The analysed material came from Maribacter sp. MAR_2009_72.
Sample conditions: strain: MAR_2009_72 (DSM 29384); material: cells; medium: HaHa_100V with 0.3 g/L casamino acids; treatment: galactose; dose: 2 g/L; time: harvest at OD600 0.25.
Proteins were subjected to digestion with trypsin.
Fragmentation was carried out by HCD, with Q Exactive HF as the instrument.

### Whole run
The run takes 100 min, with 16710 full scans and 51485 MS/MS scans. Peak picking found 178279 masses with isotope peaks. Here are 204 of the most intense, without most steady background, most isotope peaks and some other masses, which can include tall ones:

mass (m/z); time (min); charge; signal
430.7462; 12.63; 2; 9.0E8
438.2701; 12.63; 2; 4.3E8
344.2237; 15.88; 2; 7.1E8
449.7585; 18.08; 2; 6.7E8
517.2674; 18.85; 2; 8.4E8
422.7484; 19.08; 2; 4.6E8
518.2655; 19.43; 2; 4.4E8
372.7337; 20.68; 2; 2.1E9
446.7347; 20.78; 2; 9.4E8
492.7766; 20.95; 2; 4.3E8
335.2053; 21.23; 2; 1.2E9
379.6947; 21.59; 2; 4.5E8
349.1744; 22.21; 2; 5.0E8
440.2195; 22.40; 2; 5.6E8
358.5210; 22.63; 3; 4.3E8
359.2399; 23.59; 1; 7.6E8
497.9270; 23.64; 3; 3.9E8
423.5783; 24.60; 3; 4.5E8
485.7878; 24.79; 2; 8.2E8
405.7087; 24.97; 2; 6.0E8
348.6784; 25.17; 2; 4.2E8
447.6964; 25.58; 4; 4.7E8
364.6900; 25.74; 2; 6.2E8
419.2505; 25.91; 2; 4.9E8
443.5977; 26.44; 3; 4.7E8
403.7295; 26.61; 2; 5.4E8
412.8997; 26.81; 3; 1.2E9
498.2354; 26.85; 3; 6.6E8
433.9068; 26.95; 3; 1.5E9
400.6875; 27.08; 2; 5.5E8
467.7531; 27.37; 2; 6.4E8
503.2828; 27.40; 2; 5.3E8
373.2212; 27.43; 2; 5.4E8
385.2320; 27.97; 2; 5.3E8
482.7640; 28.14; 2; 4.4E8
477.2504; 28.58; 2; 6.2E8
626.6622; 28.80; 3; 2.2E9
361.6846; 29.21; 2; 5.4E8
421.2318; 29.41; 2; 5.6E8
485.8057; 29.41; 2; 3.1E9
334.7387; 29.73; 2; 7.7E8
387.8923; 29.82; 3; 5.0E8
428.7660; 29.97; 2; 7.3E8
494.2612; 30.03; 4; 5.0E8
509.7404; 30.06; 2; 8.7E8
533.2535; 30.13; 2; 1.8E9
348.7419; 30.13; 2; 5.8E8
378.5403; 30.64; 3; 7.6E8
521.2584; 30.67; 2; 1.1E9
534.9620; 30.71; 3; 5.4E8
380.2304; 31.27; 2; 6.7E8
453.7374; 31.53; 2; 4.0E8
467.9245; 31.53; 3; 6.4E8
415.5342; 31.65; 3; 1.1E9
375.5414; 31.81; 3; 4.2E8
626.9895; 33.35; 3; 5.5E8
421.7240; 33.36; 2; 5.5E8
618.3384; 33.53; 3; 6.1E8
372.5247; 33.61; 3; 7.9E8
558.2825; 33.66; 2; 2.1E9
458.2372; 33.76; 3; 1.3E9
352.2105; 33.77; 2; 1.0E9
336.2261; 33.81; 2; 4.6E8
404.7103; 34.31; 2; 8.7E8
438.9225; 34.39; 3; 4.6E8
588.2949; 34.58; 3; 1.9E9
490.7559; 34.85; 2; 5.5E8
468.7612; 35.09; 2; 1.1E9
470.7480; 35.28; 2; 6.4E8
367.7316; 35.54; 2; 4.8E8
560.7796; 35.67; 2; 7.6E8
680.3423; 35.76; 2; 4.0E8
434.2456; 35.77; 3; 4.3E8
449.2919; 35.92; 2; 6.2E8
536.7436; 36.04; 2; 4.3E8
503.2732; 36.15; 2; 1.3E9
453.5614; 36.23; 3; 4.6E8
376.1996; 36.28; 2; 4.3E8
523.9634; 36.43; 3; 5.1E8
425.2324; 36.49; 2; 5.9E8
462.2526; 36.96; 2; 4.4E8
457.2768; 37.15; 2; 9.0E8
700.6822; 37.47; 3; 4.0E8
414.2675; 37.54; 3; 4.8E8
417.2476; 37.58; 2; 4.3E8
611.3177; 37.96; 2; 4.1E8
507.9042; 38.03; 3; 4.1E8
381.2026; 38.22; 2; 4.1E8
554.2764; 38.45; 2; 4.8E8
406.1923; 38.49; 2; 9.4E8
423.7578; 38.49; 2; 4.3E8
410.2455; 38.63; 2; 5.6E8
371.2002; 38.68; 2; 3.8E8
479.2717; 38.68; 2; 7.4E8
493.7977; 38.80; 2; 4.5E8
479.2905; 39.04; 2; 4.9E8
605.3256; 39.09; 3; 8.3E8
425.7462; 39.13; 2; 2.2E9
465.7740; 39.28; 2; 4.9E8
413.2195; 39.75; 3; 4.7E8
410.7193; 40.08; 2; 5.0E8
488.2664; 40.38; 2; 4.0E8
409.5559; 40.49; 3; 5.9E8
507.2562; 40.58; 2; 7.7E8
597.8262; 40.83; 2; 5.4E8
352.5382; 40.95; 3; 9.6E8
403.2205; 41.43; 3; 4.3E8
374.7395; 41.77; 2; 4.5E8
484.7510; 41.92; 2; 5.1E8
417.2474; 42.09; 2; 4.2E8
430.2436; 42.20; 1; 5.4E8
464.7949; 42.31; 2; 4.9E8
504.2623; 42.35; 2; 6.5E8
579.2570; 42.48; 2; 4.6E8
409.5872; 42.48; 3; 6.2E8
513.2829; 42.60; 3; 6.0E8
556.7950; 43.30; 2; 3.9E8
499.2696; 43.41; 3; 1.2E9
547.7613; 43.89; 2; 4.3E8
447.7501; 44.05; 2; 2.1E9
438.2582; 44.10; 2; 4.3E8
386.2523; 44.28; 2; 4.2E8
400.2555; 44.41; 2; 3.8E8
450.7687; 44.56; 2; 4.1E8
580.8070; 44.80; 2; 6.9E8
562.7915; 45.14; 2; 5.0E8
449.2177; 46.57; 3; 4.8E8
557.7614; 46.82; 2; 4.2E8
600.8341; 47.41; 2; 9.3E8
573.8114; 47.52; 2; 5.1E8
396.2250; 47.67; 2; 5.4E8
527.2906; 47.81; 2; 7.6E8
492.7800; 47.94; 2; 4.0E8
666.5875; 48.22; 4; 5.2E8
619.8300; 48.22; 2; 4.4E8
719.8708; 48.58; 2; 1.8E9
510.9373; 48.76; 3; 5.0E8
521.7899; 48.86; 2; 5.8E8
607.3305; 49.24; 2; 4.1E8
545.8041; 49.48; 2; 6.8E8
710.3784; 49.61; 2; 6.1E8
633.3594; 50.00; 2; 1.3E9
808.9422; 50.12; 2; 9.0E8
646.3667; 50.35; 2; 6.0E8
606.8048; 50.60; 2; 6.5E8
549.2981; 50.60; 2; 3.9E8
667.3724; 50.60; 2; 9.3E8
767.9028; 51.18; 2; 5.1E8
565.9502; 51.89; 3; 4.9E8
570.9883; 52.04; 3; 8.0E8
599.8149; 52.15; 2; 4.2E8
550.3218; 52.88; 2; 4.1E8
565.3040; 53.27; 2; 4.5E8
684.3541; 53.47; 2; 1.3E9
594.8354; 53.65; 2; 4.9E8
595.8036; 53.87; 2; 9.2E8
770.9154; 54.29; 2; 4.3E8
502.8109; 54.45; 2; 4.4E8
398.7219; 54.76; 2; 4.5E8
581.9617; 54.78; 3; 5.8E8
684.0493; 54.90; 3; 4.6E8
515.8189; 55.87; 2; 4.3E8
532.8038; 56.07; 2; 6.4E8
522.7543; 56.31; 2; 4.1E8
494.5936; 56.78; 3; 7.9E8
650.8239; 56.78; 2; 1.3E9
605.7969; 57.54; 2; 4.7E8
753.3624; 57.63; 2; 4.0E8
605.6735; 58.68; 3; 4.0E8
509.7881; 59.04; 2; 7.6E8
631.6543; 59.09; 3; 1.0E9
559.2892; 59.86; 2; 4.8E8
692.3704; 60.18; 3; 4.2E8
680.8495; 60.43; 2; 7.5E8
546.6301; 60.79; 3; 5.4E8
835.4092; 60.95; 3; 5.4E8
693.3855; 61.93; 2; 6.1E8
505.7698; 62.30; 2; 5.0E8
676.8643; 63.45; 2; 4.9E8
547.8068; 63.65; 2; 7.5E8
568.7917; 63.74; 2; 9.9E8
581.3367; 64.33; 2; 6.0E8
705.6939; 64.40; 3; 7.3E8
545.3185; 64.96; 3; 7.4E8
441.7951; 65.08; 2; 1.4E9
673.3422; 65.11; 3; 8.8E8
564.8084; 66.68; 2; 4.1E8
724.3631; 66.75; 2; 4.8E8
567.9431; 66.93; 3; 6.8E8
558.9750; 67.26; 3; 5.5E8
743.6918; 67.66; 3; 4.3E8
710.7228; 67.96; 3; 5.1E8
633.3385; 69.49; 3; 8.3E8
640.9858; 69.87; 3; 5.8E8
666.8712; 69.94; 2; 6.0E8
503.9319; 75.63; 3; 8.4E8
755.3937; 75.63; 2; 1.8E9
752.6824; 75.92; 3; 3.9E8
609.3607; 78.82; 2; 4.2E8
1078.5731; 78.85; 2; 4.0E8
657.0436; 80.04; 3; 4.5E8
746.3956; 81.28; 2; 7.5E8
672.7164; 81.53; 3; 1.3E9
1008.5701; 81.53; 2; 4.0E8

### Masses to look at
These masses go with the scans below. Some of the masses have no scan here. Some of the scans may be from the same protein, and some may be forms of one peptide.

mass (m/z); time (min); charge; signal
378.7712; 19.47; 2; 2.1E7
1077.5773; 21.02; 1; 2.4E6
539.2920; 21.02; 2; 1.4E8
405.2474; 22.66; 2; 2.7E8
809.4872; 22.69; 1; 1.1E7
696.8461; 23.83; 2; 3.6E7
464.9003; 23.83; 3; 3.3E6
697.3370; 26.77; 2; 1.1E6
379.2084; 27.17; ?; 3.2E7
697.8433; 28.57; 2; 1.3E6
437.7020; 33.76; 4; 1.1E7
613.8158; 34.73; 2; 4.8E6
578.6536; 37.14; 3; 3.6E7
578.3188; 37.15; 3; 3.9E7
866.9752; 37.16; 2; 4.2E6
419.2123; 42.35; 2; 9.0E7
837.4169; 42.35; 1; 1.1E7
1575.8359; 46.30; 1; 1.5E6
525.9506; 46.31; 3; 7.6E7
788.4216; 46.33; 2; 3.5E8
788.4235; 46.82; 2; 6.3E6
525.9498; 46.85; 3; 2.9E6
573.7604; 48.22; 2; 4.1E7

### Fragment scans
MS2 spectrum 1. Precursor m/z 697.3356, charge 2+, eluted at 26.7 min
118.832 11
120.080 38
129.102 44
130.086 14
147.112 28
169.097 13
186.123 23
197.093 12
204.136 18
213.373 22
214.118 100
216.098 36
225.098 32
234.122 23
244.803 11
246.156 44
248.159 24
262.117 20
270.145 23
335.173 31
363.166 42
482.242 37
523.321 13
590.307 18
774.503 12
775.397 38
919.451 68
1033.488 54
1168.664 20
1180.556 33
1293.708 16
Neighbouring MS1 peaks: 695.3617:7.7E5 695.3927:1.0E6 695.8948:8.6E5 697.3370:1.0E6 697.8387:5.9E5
Top candidate: VNFNGSGQN[Deamidated]QVTK
Probability: 65%
Could also be: VNFNGSGQNQ[Deamidated]VTK 25%
Protein: DUF1573 domain-containing protein (SAMN05192540_2218, A0A1H4PC93, Maribacter dokdonensis)
Annotated peaks under the best match: 147.112 y_1; 248.159 y_2; 590.307 y_5; 775.397 y_7; 919.451 y_9; 1033.488 y_10; 1180.556 y_11; 214.118 b_2; 129.102 y_1-H2O; 130.086 y_1-NH3; 197.093 b_2-NH3; 186.123 a_2; 234.122 internal-NF-CO; 262.117 internal-NF; 120.080 imm. F

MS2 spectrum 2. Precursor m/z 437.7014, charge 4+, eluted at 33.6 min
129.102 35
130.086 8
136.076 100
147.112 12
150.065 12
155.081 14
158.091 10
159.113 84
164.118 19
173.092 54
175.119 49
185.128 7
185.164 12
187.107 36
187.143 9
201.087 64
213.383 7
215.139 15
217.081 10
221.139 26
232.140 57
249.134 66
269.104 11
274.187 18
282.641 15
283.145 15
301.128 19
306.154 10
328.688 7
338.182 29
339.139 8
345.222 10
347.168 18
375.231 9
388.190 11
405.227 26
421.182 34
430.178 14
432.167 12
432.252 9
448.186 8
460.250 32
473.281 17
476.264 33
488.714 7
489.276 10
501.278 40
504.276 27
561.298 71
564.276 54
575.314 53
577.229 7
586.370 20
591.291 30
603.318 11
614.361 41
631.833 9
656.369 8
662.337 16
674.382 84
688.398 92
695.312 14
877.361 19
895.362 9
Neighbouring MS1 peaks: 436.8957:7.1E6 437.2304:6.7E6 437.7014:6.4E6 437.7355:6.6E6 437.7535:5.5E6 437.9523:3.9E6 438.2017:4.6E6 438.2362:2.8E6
Top candidate: YHPHGDTSVYDAMVR
Probability: 99%
Could also be: n/a
Annotated peaks: 175.119 y_1; 274.187 y_2; 405.227 y_3; 476.264 y_4; 591.291 y_5; 301.128 b_2; 895.362 b_8; 448.186 b_8²⁺; 158.091 y_1-NH3; 877.361 b_8-H2O; 488.714 b_9-H2O²⁺; 136.076 imm. Y
Likely co-fragmented peptide: RSSGIIMPEYR [z=3] - 338.182 y_2; 388.190 b_4; 501.278 b_5; 564.276 y_4; 614.361 b_6; 695.312 y_5

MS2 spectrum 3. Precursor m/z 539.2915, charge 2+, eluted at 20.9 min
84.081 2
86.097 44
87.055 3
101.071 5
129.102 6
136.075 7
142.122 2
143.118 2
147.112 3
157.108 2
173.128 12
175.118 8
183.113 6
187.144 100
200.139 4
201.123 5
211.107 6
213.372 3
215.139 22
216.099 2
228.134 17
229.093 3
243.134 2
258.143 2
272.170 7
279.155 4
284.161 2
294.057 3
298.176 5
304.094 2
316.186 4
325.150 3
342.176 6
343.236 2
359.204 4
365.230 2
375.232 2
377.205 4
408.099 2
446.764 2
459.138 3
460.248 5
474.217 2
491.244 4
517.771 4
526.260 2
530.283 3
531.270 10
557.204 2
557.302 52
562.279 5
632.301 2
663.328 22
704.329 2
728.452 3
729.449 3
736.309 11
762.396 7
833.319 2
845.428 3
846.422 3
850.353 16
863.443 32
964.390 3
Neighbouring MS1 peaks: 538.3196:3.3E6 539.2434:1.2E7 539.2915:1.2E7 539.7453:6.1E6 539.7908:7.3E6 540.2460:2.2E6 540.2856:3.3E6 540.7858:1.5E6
Top candidate: TITVTANTEK
Probability: 99%
Could also be: n/a
Protein: DUF1573 domain-containing protein (SAMN05192540_2218, A0A1H4PC93, Maribacter dokdonensis)
Annotated peaks: 147.112 y_1; 377.205 y_3; 491.244 y_4; 562.279 y_5; 663.328 y_6; 762.396 y_7; 863.443 y_8; 215.139 b_2; 316.186 b_3; 129.102 y_1-H2O; 258.143 y_2-H2O; 474.217 y_4-NH3; 845.428 y_8-H2O; 846.422 y_8-NH3; 298.176 b_3-H2O; 187.144 a_2; 530.283 parent-H2O²⁺; 173.128 internal-TV-CO; 183.113 internal-TV-H2O; 201.123 internal-TV; 216.099 internal-NT; 84.081 imm. K-NH3; 86.097 imm. L/I; 87.055 imm. N

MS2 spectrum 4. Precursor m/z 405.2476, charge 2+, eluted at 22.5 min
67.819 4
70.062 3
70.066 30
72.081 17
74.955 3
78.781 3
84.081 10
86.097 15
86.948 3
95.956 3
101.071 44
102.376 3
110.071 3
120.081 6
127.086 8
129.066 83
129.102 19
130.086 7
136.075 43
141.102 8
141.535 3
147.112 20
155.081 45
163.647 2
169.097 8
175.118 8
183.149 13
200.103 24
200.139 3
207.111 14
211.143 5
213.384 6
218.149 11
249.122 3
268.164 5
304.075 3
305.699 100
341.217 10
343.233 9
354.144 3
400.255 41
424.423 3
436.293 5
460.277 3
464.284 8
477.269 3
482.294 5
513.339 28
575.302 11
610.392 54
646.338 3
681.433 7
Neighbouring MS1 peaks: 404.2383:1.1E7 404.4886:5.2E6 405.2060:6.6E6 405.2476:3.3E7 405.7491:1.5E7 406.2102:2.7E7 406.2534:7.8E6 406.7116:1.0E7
Top candidate: GAAPLGPVK
Probability: 99%
Could also be: n/a
Protein: DUF1573 domain-containing protein (SAMN05192540_2218, A0A1H4PC93, Maribacter dokdonensis)
Annotated peaks: 147.112 y_1; 343.233 y_3; 400.255 y_4; 513.339 y_5; 610.392 y_6; 305.699 y_6²⁺; 681.433 y_7; 341.217 y_7²⁺; 129.066 b_2; 200.103 b_3; 129.102 y_1-H2O; 130.086 y_1-NH3; 101.071 a_2; 127.086 internal-GP-CO; 141.102 internal-AP-CO; 155.081 internal-GP; 169.097 internal-AP; 183.149 internal-PL-CO; 211.143 internal-PL; 268.164 internal-PLG; 464.284 internal-PLGPV; 70.066 imm. P; 72.081 imm. V; 84.081 imm. K-NH3; 86.097 imm. L/I

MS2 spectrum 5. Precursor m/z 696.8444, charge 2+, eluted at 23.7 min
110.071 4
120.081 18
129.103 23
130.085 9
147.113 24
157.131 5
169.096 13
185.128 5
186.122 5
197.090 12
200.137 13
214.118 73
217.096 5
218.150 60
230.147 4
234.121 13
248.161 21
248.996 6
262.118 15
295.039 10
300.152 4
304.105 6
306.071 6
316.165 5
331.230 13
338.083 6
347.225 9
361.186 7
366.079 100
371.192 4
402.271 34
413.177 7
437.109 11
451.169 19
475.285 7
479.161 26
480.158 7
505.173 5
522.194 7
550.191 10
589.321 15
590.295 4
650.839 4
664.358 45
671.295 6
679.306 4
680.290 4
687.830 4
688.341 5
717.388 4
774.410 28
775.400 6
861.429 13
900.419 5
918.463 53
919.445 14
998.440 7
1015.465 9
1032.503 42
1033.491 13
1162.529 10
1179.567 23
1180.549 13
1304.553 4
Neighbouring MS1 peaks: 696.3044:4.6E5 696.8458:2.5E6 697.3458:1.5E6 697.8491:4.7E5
Top candidate: VNFNGSGQNQVTK
Probability: 99%
Could also be: n/a
Protein: DUF1573 domain-containing protein (SAMN05192540_2218, A0A1H4PC93, Maribacter dokdonensis)
Annotated peaks: 147.113 y_1; 248.161 y_2; 347.225 y_3; 475.285 y_4; 589.321 y_5; 717.388 y_6; 774.410 y_7; 918.463 y_9; 1032.503 y_10; 1179.567 y_11; 590.295 y_11²⁺; 214.118 b_2; 361.186 b_3; 129.103 y_1-H2O; 130.085 y_1-NH3; 230.147 y_2-H2O; 197.090 b_2-NH3; 186.122 a_2; 234.121 internal-NF-CO; 262.118 internal-NF; 120.081 imm. F

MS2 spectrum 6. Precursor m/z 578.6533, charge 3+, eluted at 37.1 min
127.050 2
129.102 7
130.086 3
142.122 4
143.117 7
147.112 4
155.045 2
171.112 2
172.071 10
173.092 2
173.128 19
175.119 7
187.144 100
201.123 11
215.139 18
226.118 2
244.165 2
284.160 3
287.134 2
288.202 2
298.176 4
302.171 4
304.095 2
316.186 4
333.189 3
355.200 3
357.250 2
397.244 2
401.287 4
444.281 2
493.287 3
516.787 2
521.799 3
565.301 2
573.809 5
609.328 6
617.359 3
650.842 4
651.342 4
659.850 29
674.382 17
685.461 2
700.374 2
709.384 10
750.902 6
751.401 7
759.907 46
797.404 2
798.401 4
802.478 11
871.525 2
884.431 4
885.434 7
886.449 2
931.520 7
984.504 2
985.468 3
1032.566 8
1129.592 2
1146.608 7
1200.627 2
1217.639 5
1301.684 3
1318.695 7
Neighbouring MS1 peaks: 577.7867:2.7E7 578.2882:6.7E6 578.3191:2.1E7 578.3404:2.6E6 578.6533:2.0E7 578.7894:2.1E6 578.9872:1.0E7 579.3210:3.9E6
Top candidate: TITVTANTEKGSELLR at M+1
Probability: 85%
Could also be: TITVTANTEKGSEILR at M+1 15%
Protein: DUF1573 domain-containing protein (SAMN05192540_2218, A0A1H4PC93, Maribacter dokdonensis)
Annotated peaks under the best match: 175.119 y_1; 288.202 y_2; 401.287 y_3; 617.359 y_5; 674.382 y_6; 802.478 y_7; 931.520 y_8; 1032.566 y_9; 516.787 y_9²⁺; 1146.608 y_10; 573.809 y_10²⁺; 1217.639 y_11; 609.328 y_11²⁺; 1318.695 y_12; 659.850 y_12²⁺; 709.384 y_13²⁺; 759.907 y_14²⁺; 215.139 b_2; 316.186 b_3; 1129.592 y_10-NH3; 1200.627 y_11-NH3; 650.842 y_12-H2O²⁺; 651.342 y_12-NH3²⁺; 700.374 y_13-H2O²⁺; 750.902 y_14-H2O²⁺; 751.401 y_14-NH3²⁺; 298.176 b_3-H2O; 397.244 b_4-H2O; 187.144 a_2; 173.092 internal-TA; 173.128 internal-TV-CO; 201.123 internal-TV; 284.160 internal-TVT-H2O; 287.134 internal-TAN; 302.171 internal-TVT

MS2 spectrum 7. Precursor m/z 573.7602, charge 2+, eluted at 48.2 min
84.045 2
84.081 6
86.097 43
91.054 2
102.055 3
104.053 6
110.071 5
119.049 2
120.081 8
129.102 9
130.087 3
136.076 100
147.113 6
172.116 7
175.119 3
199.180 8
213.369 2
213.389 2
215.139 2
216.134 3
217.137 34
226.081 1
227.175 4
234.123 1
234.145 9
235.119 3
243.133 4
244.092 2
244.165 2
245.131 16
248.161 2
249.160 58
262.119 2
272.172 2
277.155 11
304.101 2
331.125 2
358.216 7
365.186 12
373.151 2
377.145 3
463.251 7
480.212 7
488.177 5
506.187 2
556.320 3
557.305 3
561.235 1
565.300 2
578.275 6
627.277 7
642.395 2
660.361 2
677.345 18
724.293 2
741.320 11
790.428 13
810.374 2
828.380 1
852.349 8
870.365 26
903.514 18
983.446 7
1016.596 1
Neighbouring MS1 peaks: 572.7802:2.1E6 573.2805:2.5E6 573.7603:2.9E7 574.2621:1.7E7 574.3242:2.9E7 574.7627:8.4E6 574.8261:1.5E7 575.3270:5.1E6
Top candidate: YLENFDMSK
Probability: 99%
Could also be: n/a
Annotated peaks: 147.113 y_1; 234.145 y_2; 365.186 y_3; 480.212 y_4; 627.277 y_5; 741.320 y_6; 870.365 y_7; 983.446 y_8; 277.155 b_2; 129.102 y_1-H2O; 130.087 y_1-NH3; 216.134 y_2-H2O; 724.293 y_6-NH3; 852.349 y_7-H2O; 249.160 a_2; 215.139 internal-LE-CO; 226.081 internal-EN-H2O; 234.123 internal-NF-CO; 243.133 internal-LE; 244.092 internal-EN; 262.119 internal-NF; 377.145 internal-NFD; 506.187 internal-ENFD; 84.045 imm. E-H2O; 84.081 imm. K-NH3; 86.097 imm. L/I; 102.055 imm. E; 104.053 imm. M; 120.081 imm. F; 136.076 imm. Y
Likely co-fragmented peptide: MILIVDSGATK [z=2] - 245.131 b_2; 248.161 y_2; 358.216 b_3; 463.251 y_5; 578.275 y_6; 677.345 y_7; 790.428 y_8; 903.514 y_9; 1016.596 y_10

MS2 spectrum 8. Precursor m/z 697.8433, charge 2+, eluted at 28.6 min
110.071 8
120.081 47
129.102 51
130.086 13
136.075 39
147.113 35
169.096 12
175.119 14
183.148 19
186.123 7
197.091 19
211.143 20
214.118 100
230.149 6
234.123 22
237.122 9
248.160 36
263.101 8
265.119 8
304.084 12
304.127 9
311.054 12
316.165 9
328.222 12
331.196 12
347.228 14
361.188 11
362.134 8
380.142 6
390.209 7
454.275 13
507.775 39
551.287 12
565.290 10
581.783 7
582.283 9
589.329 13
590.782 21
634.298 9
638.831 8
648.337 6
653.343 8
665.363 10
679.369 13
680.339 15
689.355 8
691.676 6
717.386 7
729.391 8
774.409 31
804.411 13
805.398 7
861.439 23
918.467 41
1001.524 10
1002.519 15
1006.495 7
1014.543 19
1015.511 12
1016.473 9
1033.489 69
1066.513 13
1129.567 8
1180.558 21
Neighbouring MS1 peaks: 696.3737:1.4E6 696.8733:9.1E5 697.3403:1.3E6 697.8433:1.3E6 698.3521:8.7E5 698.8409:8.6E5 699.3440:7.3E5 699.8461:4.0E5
Top candidate: VNFN[Deamidated]GSGQNQVTK at M+1
Probability: 90%
Could also be: n/a
Protein: DUF1573 domain-containing protein (SAMN05192540_2218, A0A1H4PC93, Maribacter dokdonensis)
Annotated peaks: 147.113 y_1; 248.160 y_2; 347.228 y_3; 589.329 y_5; 717.386 y_6; 774.409 y_7; 861.439 y_8; 918.467 y_9; 1033.489 y_10; 1180.558 y_11; 590.782 y_11²⁺; 214.118 b_2; 361.188 b_3; 129.102 y_1-H2O; 130.086 y_1-NH3; 230.149 y_2-H2O; 581.783 y_11-H2O²⁺; 197.091 b_2-NH3; 186.123 a_2; 263.101 internal-FN[Deamidated]; 120.081 imm. F; 582.283 y_11-H2O²⁺ 13C

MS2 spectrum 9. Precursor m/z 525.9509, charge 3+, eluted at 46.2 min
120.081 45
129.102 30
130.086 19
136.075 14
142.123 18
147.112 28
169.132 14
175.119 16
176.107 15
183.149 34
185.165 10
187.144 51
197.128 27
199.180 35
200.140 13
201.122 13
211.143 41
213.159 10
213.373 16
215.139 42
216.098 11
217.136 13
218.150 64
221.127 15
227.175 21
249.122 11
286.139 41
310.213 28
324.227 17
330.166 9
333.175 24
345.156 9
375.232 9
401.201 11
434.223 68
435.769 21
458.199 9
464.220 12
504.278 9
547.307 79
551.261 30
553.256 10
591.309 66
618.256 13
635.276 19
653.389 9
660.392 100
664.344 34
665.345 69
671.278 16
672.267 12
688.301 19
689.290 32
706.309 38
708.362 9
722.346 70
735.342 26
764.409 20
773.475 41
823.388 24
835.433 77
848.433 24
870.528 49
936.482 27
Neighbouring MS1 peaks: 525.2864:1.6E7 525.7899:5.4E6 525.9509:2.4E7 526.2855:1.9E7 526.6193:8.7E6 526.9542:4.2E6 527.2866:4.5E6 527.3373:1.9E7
Top candidate: FTNTGNAPLIITDAK
Probability: 99%
Could also be: n/a
Protein: DUF1573 domain-containing protein (SAMN05192540_2218, A0A1H4PC93, Maribacter dokdonensis)
Annotated peaks: 147.112 y_1; 218.150 y_2; 333.175 y_3; 434.223 y_4; 547.307 y_5; 660.392 y_6; 773.475 y_7; 870.528 y_8; 435.769 y_8²⁺; 249.122 b_2; 635.276 b_6; 706.309 b_7; 129.102 y_1-H2O; 130.086 y_1-NH3; 200.140 y_2-H2O; 201.122 y_2-NH3; 345.156 b_3-H2O; 618.256 b_6-NH3; 688.301 b_7-H2O; 689.290 b_7-NH3; 221.127 a_2; 324.227 internal-PLI; 330.166 internal-ITD; 401.201 internal-ITDA; 653.389 internal-PLIITD; 120.081 imm. F
Likely co-fragmented peptide: LTLMSESLR [z=2] - 175.119 y_1; 215.139 b_2; 375.232 y_3; 504.278 y_4; 591.309 y_5; 722.346 y_6; 835.433 y_7; 936.482 y_8

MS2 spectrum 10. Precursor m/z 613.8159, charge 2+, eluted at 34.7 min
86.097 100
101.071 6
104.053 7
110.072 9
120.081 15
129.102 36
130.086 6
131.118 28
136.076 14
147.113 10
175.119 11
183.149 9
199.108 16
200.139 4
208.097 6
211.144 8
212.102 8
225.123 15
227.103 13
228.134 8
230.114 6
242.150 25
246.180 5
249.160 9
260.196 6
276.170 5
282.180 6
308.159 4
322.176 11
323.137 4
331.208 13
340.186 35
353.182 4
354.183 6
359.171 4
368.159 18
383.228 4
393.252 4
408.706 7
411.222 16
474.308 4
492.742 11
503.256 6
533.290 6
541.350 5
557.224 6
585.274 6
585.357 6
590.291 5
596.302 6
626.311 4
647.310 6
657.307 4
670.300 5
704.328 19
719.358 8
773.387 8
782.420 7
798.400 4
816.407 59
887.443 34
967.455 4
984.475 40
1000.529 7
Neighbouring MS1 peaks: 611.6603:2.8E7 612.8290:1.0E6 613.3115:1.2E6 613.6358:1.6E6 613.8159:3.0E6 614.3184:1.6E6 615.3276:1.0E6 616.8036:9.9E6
Top candidate: EPIAPGESGELK
Probability: 99%
Could also be: n/a
Protein: DUF1573 domain-containing protein (SAMN05192540_2218, A0A1H4PC93, Maribacter dokdonensis)
Annotated peaks: 147.113 y_1; 260.196 y_2; 533.290 y_5; 719.358 y_7; 816.407 y_8; 408.706 y_8²⁺; 887.443 y_9; 1000.529 y_10; 227.103 b_2; 340.186 b_3; 411.222 b_4; 129.102 y_1-H2O; 130.086 y_1-NH3; 798.400 y_8-H2O; 322.176 b_3-H2O; 199.108 a_2; 383.228 a_4; 183.149 internal-PI-CO; 211.144 internal-PI; 282.180 internal-PIA; 86.097 imm. L/I

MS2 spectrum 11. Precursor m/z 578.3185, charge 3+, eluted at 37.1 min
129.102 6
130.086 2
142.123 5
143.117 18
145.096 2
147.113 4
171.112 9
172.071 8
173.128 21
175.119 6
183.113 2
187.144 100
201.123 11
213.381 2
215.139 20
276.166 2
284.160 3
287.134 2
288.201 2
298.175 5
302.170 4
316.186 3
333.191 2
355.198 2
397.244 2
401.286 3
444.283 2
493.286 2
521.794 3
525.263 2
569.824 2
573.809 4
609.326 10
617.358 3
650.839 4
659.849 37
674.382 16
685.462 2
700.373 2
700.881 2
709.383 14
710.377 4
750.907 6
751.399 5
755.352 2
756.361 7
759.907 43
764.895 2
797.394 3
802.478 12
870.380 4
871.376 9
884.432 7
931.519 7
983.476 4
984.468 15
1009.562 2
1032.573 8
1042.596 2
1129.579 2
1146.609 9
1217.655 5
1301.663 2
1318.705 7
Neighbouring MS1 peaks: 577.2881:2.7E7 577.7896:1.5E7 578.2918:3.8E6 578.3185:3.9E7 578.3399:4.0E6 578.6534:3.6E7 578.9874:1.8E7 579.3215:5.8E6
Relative to scan 3, this peptide measures about 655.37 Da heavier. Recurring here: that scan's b_2 and b_3. Moved by the same mass: scan 3's y_1 to 802.478 (y_7 here), y_3 to 1032.573 (y_9 here), y_4 to 1146.609 (y_10 here), y_5 to 1217.655 (y_11 here), y_6 to 1318.705 (y_12 here).
Top candidate: TITVTANTEKGSELLR
Probability: 65%
Could also be: TITVTANTEKGSEILR 30%
Protein: DUF1573 domain-containing protein (SAMN05192540_2218, A0A1H4PC93, Maribacter dokdonensis)
Annotated peaks under the best match: 175.119 y_1; 288.201 y_2; 401.286 y_3; 617.358 y_5; 674.382 y_6; 802.478 y_7; 931.519 y_8; 1032.573 y_9; 1146.609 y_10; 573.809 y_10²⁺; 1217.655 y_11; 609.326 y_11²⁺; 1318.705 y_12; 659.849 y_12²⁺; 709.383 y_13²⁺; 759.907 y_14²⁺; 215.139 b_2; 316.186 b_3; 1129.579 y_10-NH3; 1301.663 y_12-NH3; 650.839 y_12-H2O²⁺; 700.373 y_13-H2O²⁺; 750.907 y_14-H2O²⁺; 751.399 y_14-NH3²⁺; 298.175 b_3-H2O; 397.244 b_4-H2O; 187.144 a_2; 173.128 internal-TV-CO; 183.113 internal-TV-H2O; 201.123 internal-TV; 284.160 internal-TVT-H2O; 287.134 internal-TAN; 302.170 internal-TVT; 700.881 y_13-H2O²⁺ 13C

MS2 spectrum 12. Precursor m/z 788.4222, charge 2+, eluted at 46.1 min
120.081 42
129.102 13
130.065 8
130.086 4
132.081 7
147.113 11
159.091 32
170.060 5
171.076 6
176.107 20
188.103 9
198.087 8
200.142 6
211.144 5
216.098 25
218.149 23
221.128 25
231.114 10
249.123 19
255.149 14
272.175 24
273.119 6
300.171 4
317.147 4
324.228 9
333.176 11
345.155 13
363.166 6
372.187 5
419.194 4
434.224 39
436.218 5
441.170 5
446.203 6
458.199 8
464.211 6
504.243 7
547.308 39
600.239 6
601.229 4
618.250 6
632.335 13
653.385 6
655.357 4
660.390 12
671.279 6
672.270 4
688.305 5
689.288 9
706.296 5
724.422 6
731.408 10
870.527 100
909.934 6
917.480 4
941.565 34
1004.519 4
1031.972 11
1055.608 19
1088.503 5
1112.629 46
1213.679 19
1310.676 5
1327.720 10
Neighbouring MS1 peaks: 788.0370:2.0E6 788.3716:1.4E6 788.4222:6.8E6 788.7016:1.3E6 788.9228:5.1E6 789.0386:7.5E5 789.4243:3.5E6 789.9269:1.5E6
Same neutral mass as scan 9, in a different charge state and at about the same time. Shared peaks include that scan's b_2, y_1, y_2, y_3, y_4, y_5, y_6 and y_8.
Top candidate: FTNTGNAPLIITDAK
Probability: 99%
Could also be: n/a
Protein: DUF1573 domain-containing protein (SAMN05192540_2218, A0A1H4PC93, Maribacter dokdonensis)
Annotated peaks: 147.113 y_1; 218.149 y_2; 333.176 y_3; 434.224 y_4; 547.308 y_5; 660.390 y_6; 870.527 y_8; 941.565 y_9; 1055.608 y_10; 1112.629 y_11; 1213.679 y_12; 1327.720 y_13; 249.123 b_2; 363.166 b_3; 464.211 b_4; 129.102 y_1-H2O; 130.086 y_1-NH3; 655.357 y_13-H2O²⁺; 231.114 b_2-H2O; 345.155 b_3-H2O; 446.203 b_4-H2O; 618.250 b_6-NH3; 688.305 b_7-H2O; 689.288 b_7-NH3; 221.128 a_2; 436.218 a_4; 188.103 internal-TN-CO; 198.087 internal-TN-H2O; 211.144 internal-PL; 216.098 internal-TN; 273.119 internal-NTG; 317.147 internal-TNT; 324.228 internal-PLI; 653.385 internal-PLIITD; 120.081 imm. F

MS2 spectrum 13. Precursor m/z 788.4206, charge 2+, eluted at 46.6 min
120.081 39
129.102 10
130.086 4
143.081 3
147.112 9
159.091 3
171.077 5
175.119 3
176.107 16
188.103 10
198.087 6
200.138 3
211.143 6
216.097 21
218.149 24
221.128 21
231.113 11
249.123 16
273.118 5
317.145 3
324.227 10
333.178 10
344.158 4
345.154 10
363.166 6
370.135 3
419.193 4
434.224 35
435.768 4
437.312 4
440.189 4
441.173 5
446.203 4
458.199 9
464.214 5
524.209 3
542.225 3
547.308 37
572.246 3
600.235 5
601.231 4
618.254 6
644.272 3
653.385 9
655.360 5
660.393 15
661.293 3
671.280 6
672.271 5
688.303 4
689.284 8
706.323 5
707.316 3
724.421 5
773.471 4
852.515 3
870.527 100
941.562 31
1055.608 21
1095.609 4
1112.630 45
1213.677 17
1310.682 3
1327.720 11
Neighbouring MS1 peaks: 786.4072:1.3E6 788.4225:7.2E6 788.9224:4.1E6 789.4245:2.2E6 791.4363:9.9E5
The same precursor as scan 12. Shared peaks include scan 12's y_5, y_6, y_8, y_9, y_10, y_11, y_12 and y_13.
Top candidate: FTNTGNAPLIITDAK
Probability: 99%
Could also be: n/a
Protein: DUF1573 domain-containing protein (SAMN05192540_2218, A0A1H4PC93, Maribacter dokdonensis)
Annotated peaks: 147.112 y_1; 218.149 y_2; 333.178 y_3; 434.224 y_4; 547.308 y_5; 660.393 y_6; 773.471 y_7; 870.527 y_8; 435.768 y_8²⁺; 941.562 y_9; 1055.608 y_10; 1112.630 y_11; 1213.677 y_12; 1327.720 y_13; 249.123 b_2; 363.166 b_3; 464.214 b_4; 129.102 y_1-H2O; 130.086 y_1-NH3; 200.138 y_2-H2O; 852.515 y_8-H2O; 1095.609 y_11-NH3; 1310.682 y_13-NH3; 655.360 y_13-H2O²⁺; 231.113 b_2-H2O; 345.154 b_3-H2O; 446.203 b_4-H2O; 618.254 b_6-NH3; 688.303 b_7-H2O; 689.284 b_7-NH3; 221.128 a_2; 188.103 internal-TN-CO; 198.087 internal-TN-H2O; 211.143 internal-PL; 216.097 internal-TN; 273.118 internal-NTG; 317.145 internal-TNT; 324.227 internal-PLI; 344.158 internal-TGNA; 437.312 internal-PLII; 653.385 internal-PLIITD; 120.081 imm. F

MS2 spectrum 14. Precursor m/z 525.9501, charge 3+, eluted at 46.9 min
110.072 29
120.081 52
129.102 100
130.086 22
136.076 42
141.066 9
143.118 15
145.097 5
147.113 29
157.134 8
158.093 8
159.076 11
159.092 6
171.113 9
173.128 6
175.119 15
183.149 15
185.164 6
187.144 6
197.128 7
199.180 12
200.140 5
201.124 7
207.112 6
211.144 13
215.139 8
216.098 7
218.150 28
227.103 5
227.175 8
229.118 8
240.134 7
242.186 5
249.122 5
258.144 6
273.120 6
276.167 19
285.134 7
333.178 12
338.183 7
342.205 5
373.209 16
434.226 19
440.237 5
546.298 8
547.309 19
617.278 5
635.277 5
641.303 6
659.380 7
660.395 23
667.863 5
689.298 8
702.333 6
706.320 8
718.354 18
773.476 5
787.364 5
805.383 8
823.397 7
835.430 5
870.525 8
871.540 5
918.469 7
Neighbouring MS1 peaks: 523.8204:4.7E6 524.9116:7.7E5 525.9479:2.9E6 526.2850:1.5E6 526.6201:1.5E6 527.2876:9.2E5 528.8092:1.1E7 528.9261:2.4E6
Same neutral mass as scan 12, at another charge. Shared peaks include scan 12's b_2, y_1, y_2, y_3, y_4, y_5, y_6 and y_8.
Top candidate: FTNTGNAPLIITDAK
Probability: 99%
Could also be: n/a
Protein: DUF1573 domain-containing protein (SAMN05192540_2218, A0A1H4PC93, Maribacter dokdonensis)
Annotated peaks: 147.113 y_1; 218.150 y_2; 333.178 y_3; 434.226 y_4; 547.309 y_5; 660.395 y_6; 773.476 y_7; 870.525 y_8; 249.122 b_2; 635.277 b_6; 706.320 b_7; 129.102 y_1-H2O; 130.086 y_1-NH3; 200.140 y_2-H2O; 201.124 y_2-NH3; 617.278 b_6-H2O; 689.298 b_7-NH3; 273.120 internal-NTG; 120.081 imm. F

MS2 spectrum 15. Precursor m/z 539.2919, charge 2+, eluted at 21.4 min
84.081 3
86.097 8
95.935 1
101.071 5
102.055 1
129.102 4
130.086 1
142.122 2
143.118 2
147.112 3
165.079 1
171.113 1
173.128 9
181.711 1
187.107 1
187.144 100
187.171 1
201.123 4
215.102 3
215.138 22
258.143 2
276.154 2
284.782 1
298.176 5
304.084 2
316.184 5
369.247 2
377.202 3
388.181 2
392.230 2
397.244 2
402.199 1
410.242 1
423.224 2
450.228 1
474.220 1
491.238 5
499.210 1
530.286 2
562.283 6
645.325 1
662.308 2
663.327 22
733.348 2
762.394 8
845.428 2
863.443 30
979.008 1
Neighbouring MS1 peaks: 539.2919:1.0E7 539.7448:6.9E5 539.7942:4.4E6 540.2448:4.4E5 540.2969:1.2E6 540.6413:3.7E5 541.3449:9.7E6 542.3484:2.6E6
The same precursor as scan 3. Shared peaks include scan 3's b_3, y_1, y_3, y_4, y_5, y_6, y_7 and y_8.
Top candidate: TITVTANTEK
Probability: 99%
Could also be: n/a
Protein: DUF1573 domain-containing protein (SAMN05192540_2218, A0A1H4PC93, Maribacter dokdonensis)
Annotated peaks: 147.112 y_1; 276.154 y_2; 377.202 y_3; 491.238 y_4; 562.283 y_5; 663.327 y_6; 762.394 y_7; 863.443 y_8; 215.138 b_2; 316.184 b_3; 129.102 y_1-H2O; 130.086 y_1-NH3; 258.143 y_2-H2O; 474.220 y_4-NH3; 845.428 y_8-H2O; 423.224 y_8-H2O²⁺; 298.176 b_3-H2O; 397.244 b_4-H2O; 187.144 a_2; 530.286 parent-H2O²⁺; 173.128 internal-TV-CO; 201.123 internal-TV; 388.181 internal-TANT; 84.081 imm. K-NH3; 86.097 imm. L/I; 102.055 imm. E

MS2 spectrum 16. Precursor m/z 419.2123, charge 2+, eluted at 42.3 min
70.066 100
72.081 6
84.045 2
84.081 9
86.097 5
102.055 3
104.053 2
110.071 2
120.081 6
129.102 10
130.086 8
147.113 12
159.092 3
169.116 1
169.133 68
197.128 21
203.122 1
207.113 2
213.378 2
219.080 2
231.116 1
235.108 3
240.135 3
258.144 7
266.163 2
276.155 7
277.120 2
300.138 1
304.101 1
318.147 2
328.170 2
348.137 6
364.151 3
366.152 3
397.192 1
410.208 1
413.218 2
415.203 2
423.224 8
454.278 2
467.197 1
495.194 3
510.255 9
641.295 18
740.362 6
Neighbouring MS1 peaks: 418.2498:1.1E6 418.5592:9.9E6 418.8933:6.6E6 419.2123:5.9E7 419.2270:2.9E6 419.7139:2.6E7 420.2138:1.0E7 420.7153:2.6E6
Top candidate: PVMSFEK
Probability: 99%
Could also be: n/a
Protein: DUF1573 domain-containing protein (SAMN05192540_2218, A0A1H4PC93, Maribacter dokdonensis)
Annotated peaks: 147.113 y_1; 276.155 y_2; 423.224 y_3; 510.255 y_4; 641.295 y_5; 740.362 y_6; 197.128 b_2; 328.170 b_3; 415.203 b_4; 129.102 y_1-H2O; 130.086 y_1-NH3; 258.144 y_2-H2O; 397.192 b_4-H2O; 169.133 a_2; 410.208 parent-H2O²⁺; 203.122 internal-VM-CO; 207.113 internal-SF-CO; 219.080 internal-MS; 231.116 internal-VM; 235.108 internal-SF; 277.120 internal-FE; 300.138 internal-VMS-H2O; 318.147 internal-VMS; 364.151 internal-SFE; 70.066 imm. P; 72.081 imm. V; 84.045 imm. E-H2O; 84.081 imm. K-NH3; 102.055 imm. E; 104.053 imm. M; 120.081 imm. F

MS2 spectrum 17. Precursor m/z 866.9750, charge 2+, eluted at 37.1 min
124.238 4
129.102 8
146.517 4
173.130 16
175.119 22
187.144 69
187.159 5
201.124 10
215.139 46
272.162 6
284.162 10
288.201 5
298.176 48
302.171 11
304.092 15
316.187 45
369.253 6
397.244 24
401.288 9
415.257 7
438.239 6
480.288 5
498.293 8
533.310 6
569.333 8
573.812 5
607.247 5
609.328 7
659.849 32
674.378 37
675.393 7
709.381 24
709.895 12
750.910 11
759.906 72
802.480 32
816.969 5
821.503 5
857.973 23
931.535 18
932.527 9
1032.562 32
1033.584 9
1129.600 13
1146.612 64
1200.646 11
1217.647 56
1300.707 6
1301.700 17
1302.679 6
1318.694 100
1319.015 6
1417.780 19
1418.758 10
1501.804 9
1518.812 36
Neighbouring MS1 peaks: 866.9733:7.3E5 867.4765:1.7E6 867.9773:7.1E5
Against scan 15, the neutral mass is about 655.37 Da heavier. The peaks in common include that scan's b_2 and b_3. Shifted by that mass: that scan's y_1 to 802.480 (y_7 here), y_2 to 931.535 (y_8 here), y_3 to 1032.562 (y_9 here), y_4 to 1146.612 (y_10 here), y_5 to 1217.647 (y_11 here).
Top candidate: TITVTANTEKGSELLR
Probability: 65%
Could also be: TITVTANTEKGSEILR 30%
Protein: DUF1573 domain-containing protein (SAMN05192540_2218, A0A1H4PC93, Maribacter dokdonensis)
Annotated peaks under the best match: 175.119 y_1; 288.201 y_2; 401.288 y_3; 674.378 y_6; 802.480 y_7; 931.535 y_8; 1032.562 y_9; 1146.612 y_10; 573.812 y_10²⁺; 1217.647 y_11; 609.328 y_11²⁺; 1318.694 y_12; 659.849 y_12²⁺; 1417.780 y_13; 709.381 y_13²⁺; 1518.812 y_14; 759.906 y_14²⁺; 215.139 b_2; 316.187 b_3; 415.257 b_4; 1129.600 y_10-NH3; 1300.707 y_12-H2O; 1501.804 y_14-NH3; 750.910 y_14-H2O²⁺; 298.176 b_3-H2O; 397.244 b_4-H2O; 498.293 b_5-H2O; 569.333 b_6-H2O; 187.144 a_2; 857.973 parent-H2O²⁺; 173.130 internal-TV-CO; 201.124 internal-TV; 272.162 internal-VTA; 284.162 internal-TVT-H2O; 302.171 internal-TVT

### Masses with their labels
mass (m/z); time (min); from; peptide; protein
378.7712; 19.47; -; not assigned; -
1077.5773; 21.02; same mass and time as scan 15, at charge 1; TITVTANTEK; DUF1573 domain-containing protein (A0A1H4PC93)
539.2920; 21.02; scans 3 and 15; TITVTANTEK; DUF1573 domain-containing protein (A0A1H4PC93)
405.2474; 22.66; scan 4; GAAPLGPVK; DUF1573 domain-containing protein (A0A1H4PC93)
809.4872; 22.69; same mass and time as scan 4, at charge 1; GAAPLGPVK; DUF1573 domain-containing protein (A0A1H4PC93)
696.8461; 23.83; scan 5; VNFNGSGQNQVTK; DUF1573 domain-containing protein (A0A1H4PC93)
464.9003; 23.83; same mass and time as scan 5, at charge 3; VNFNGSGQNQVTK; DUF1573 domain-containing protein (A0A1H4PC93)
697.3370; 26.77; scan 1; VNFNGSGQN[Deamidated]QVTK (site uncertain); DUF1573 domain-containing protein (A0A1H4PC93)
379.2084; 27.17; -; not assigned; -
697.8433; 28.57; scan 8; VNFN[Deamidated]GSGQNQVTK at M+1; DUF1573 domain-containing protein (A0A1H4PC93)
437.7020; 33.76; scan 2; YHPHGDTSVYDAMVR; -
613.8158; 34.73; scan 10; EPIAPGESGELK; DUF1573 domain-containing protein (A0A1H4PC93)
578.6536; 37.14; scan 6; TITVTANTEKGSELLR at M+1; DUF1573 domain-containing protein (A0A1H4PC93)
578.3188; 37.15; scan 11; TITVTANTEKGSELLR (I or L uncertain); DUF1573 domain-containing protein (A0A1H4PC93)
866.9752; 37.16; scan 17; TITVTANTEKGSELLR (I or L uncertain); DUF1573 domain-containing protein (A0A1H4PC93)
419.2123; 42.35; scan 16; PVMSFEK; DUF1573 domain-containing protein (A0A1H4PC93)
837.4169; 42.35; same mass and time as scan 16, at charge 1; PVMSFEK; DUF1573 domain-containing protein (A0A1H4PC93)
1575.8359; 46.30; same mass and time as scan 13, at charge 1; FTNTGNAPLIITDAK; DUF1573 domain-containing protein (A0A1H4PC93)
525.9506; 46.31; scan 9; FTNTGNAPLIITDAK; DUF1573 domain-containing protein (A0A1H4PC93)
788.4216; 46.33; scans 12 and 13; FTNTGNAPLIITDAK; DUF1573 domain-containing protein (A0A1H4PC93)
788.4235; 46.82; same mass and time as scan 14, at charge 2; FTNTGNAPLIITDAK; DUF1573 domain-containing protein (A0A1H4PC93)
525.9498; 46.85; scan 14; FTNTGNAPLIITDAK; DUF1573 domain-containing protein (A0A1H4PC93)
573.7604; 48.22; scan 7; YLENFDMSK; -

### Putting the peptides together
- Scans 1, 3, 4, 5, 6, 8, 9, 10, 11, 12, 13, 14, 15, 16 and 17: 7 peptides of DUF1573 domain-containing protein (SAMN05192540_2218, A0A1H4PC93, Maribacter dokdonensis). These scans cover residues 46-52, 72-86, 99-139 and 148-156 of its 156 residues.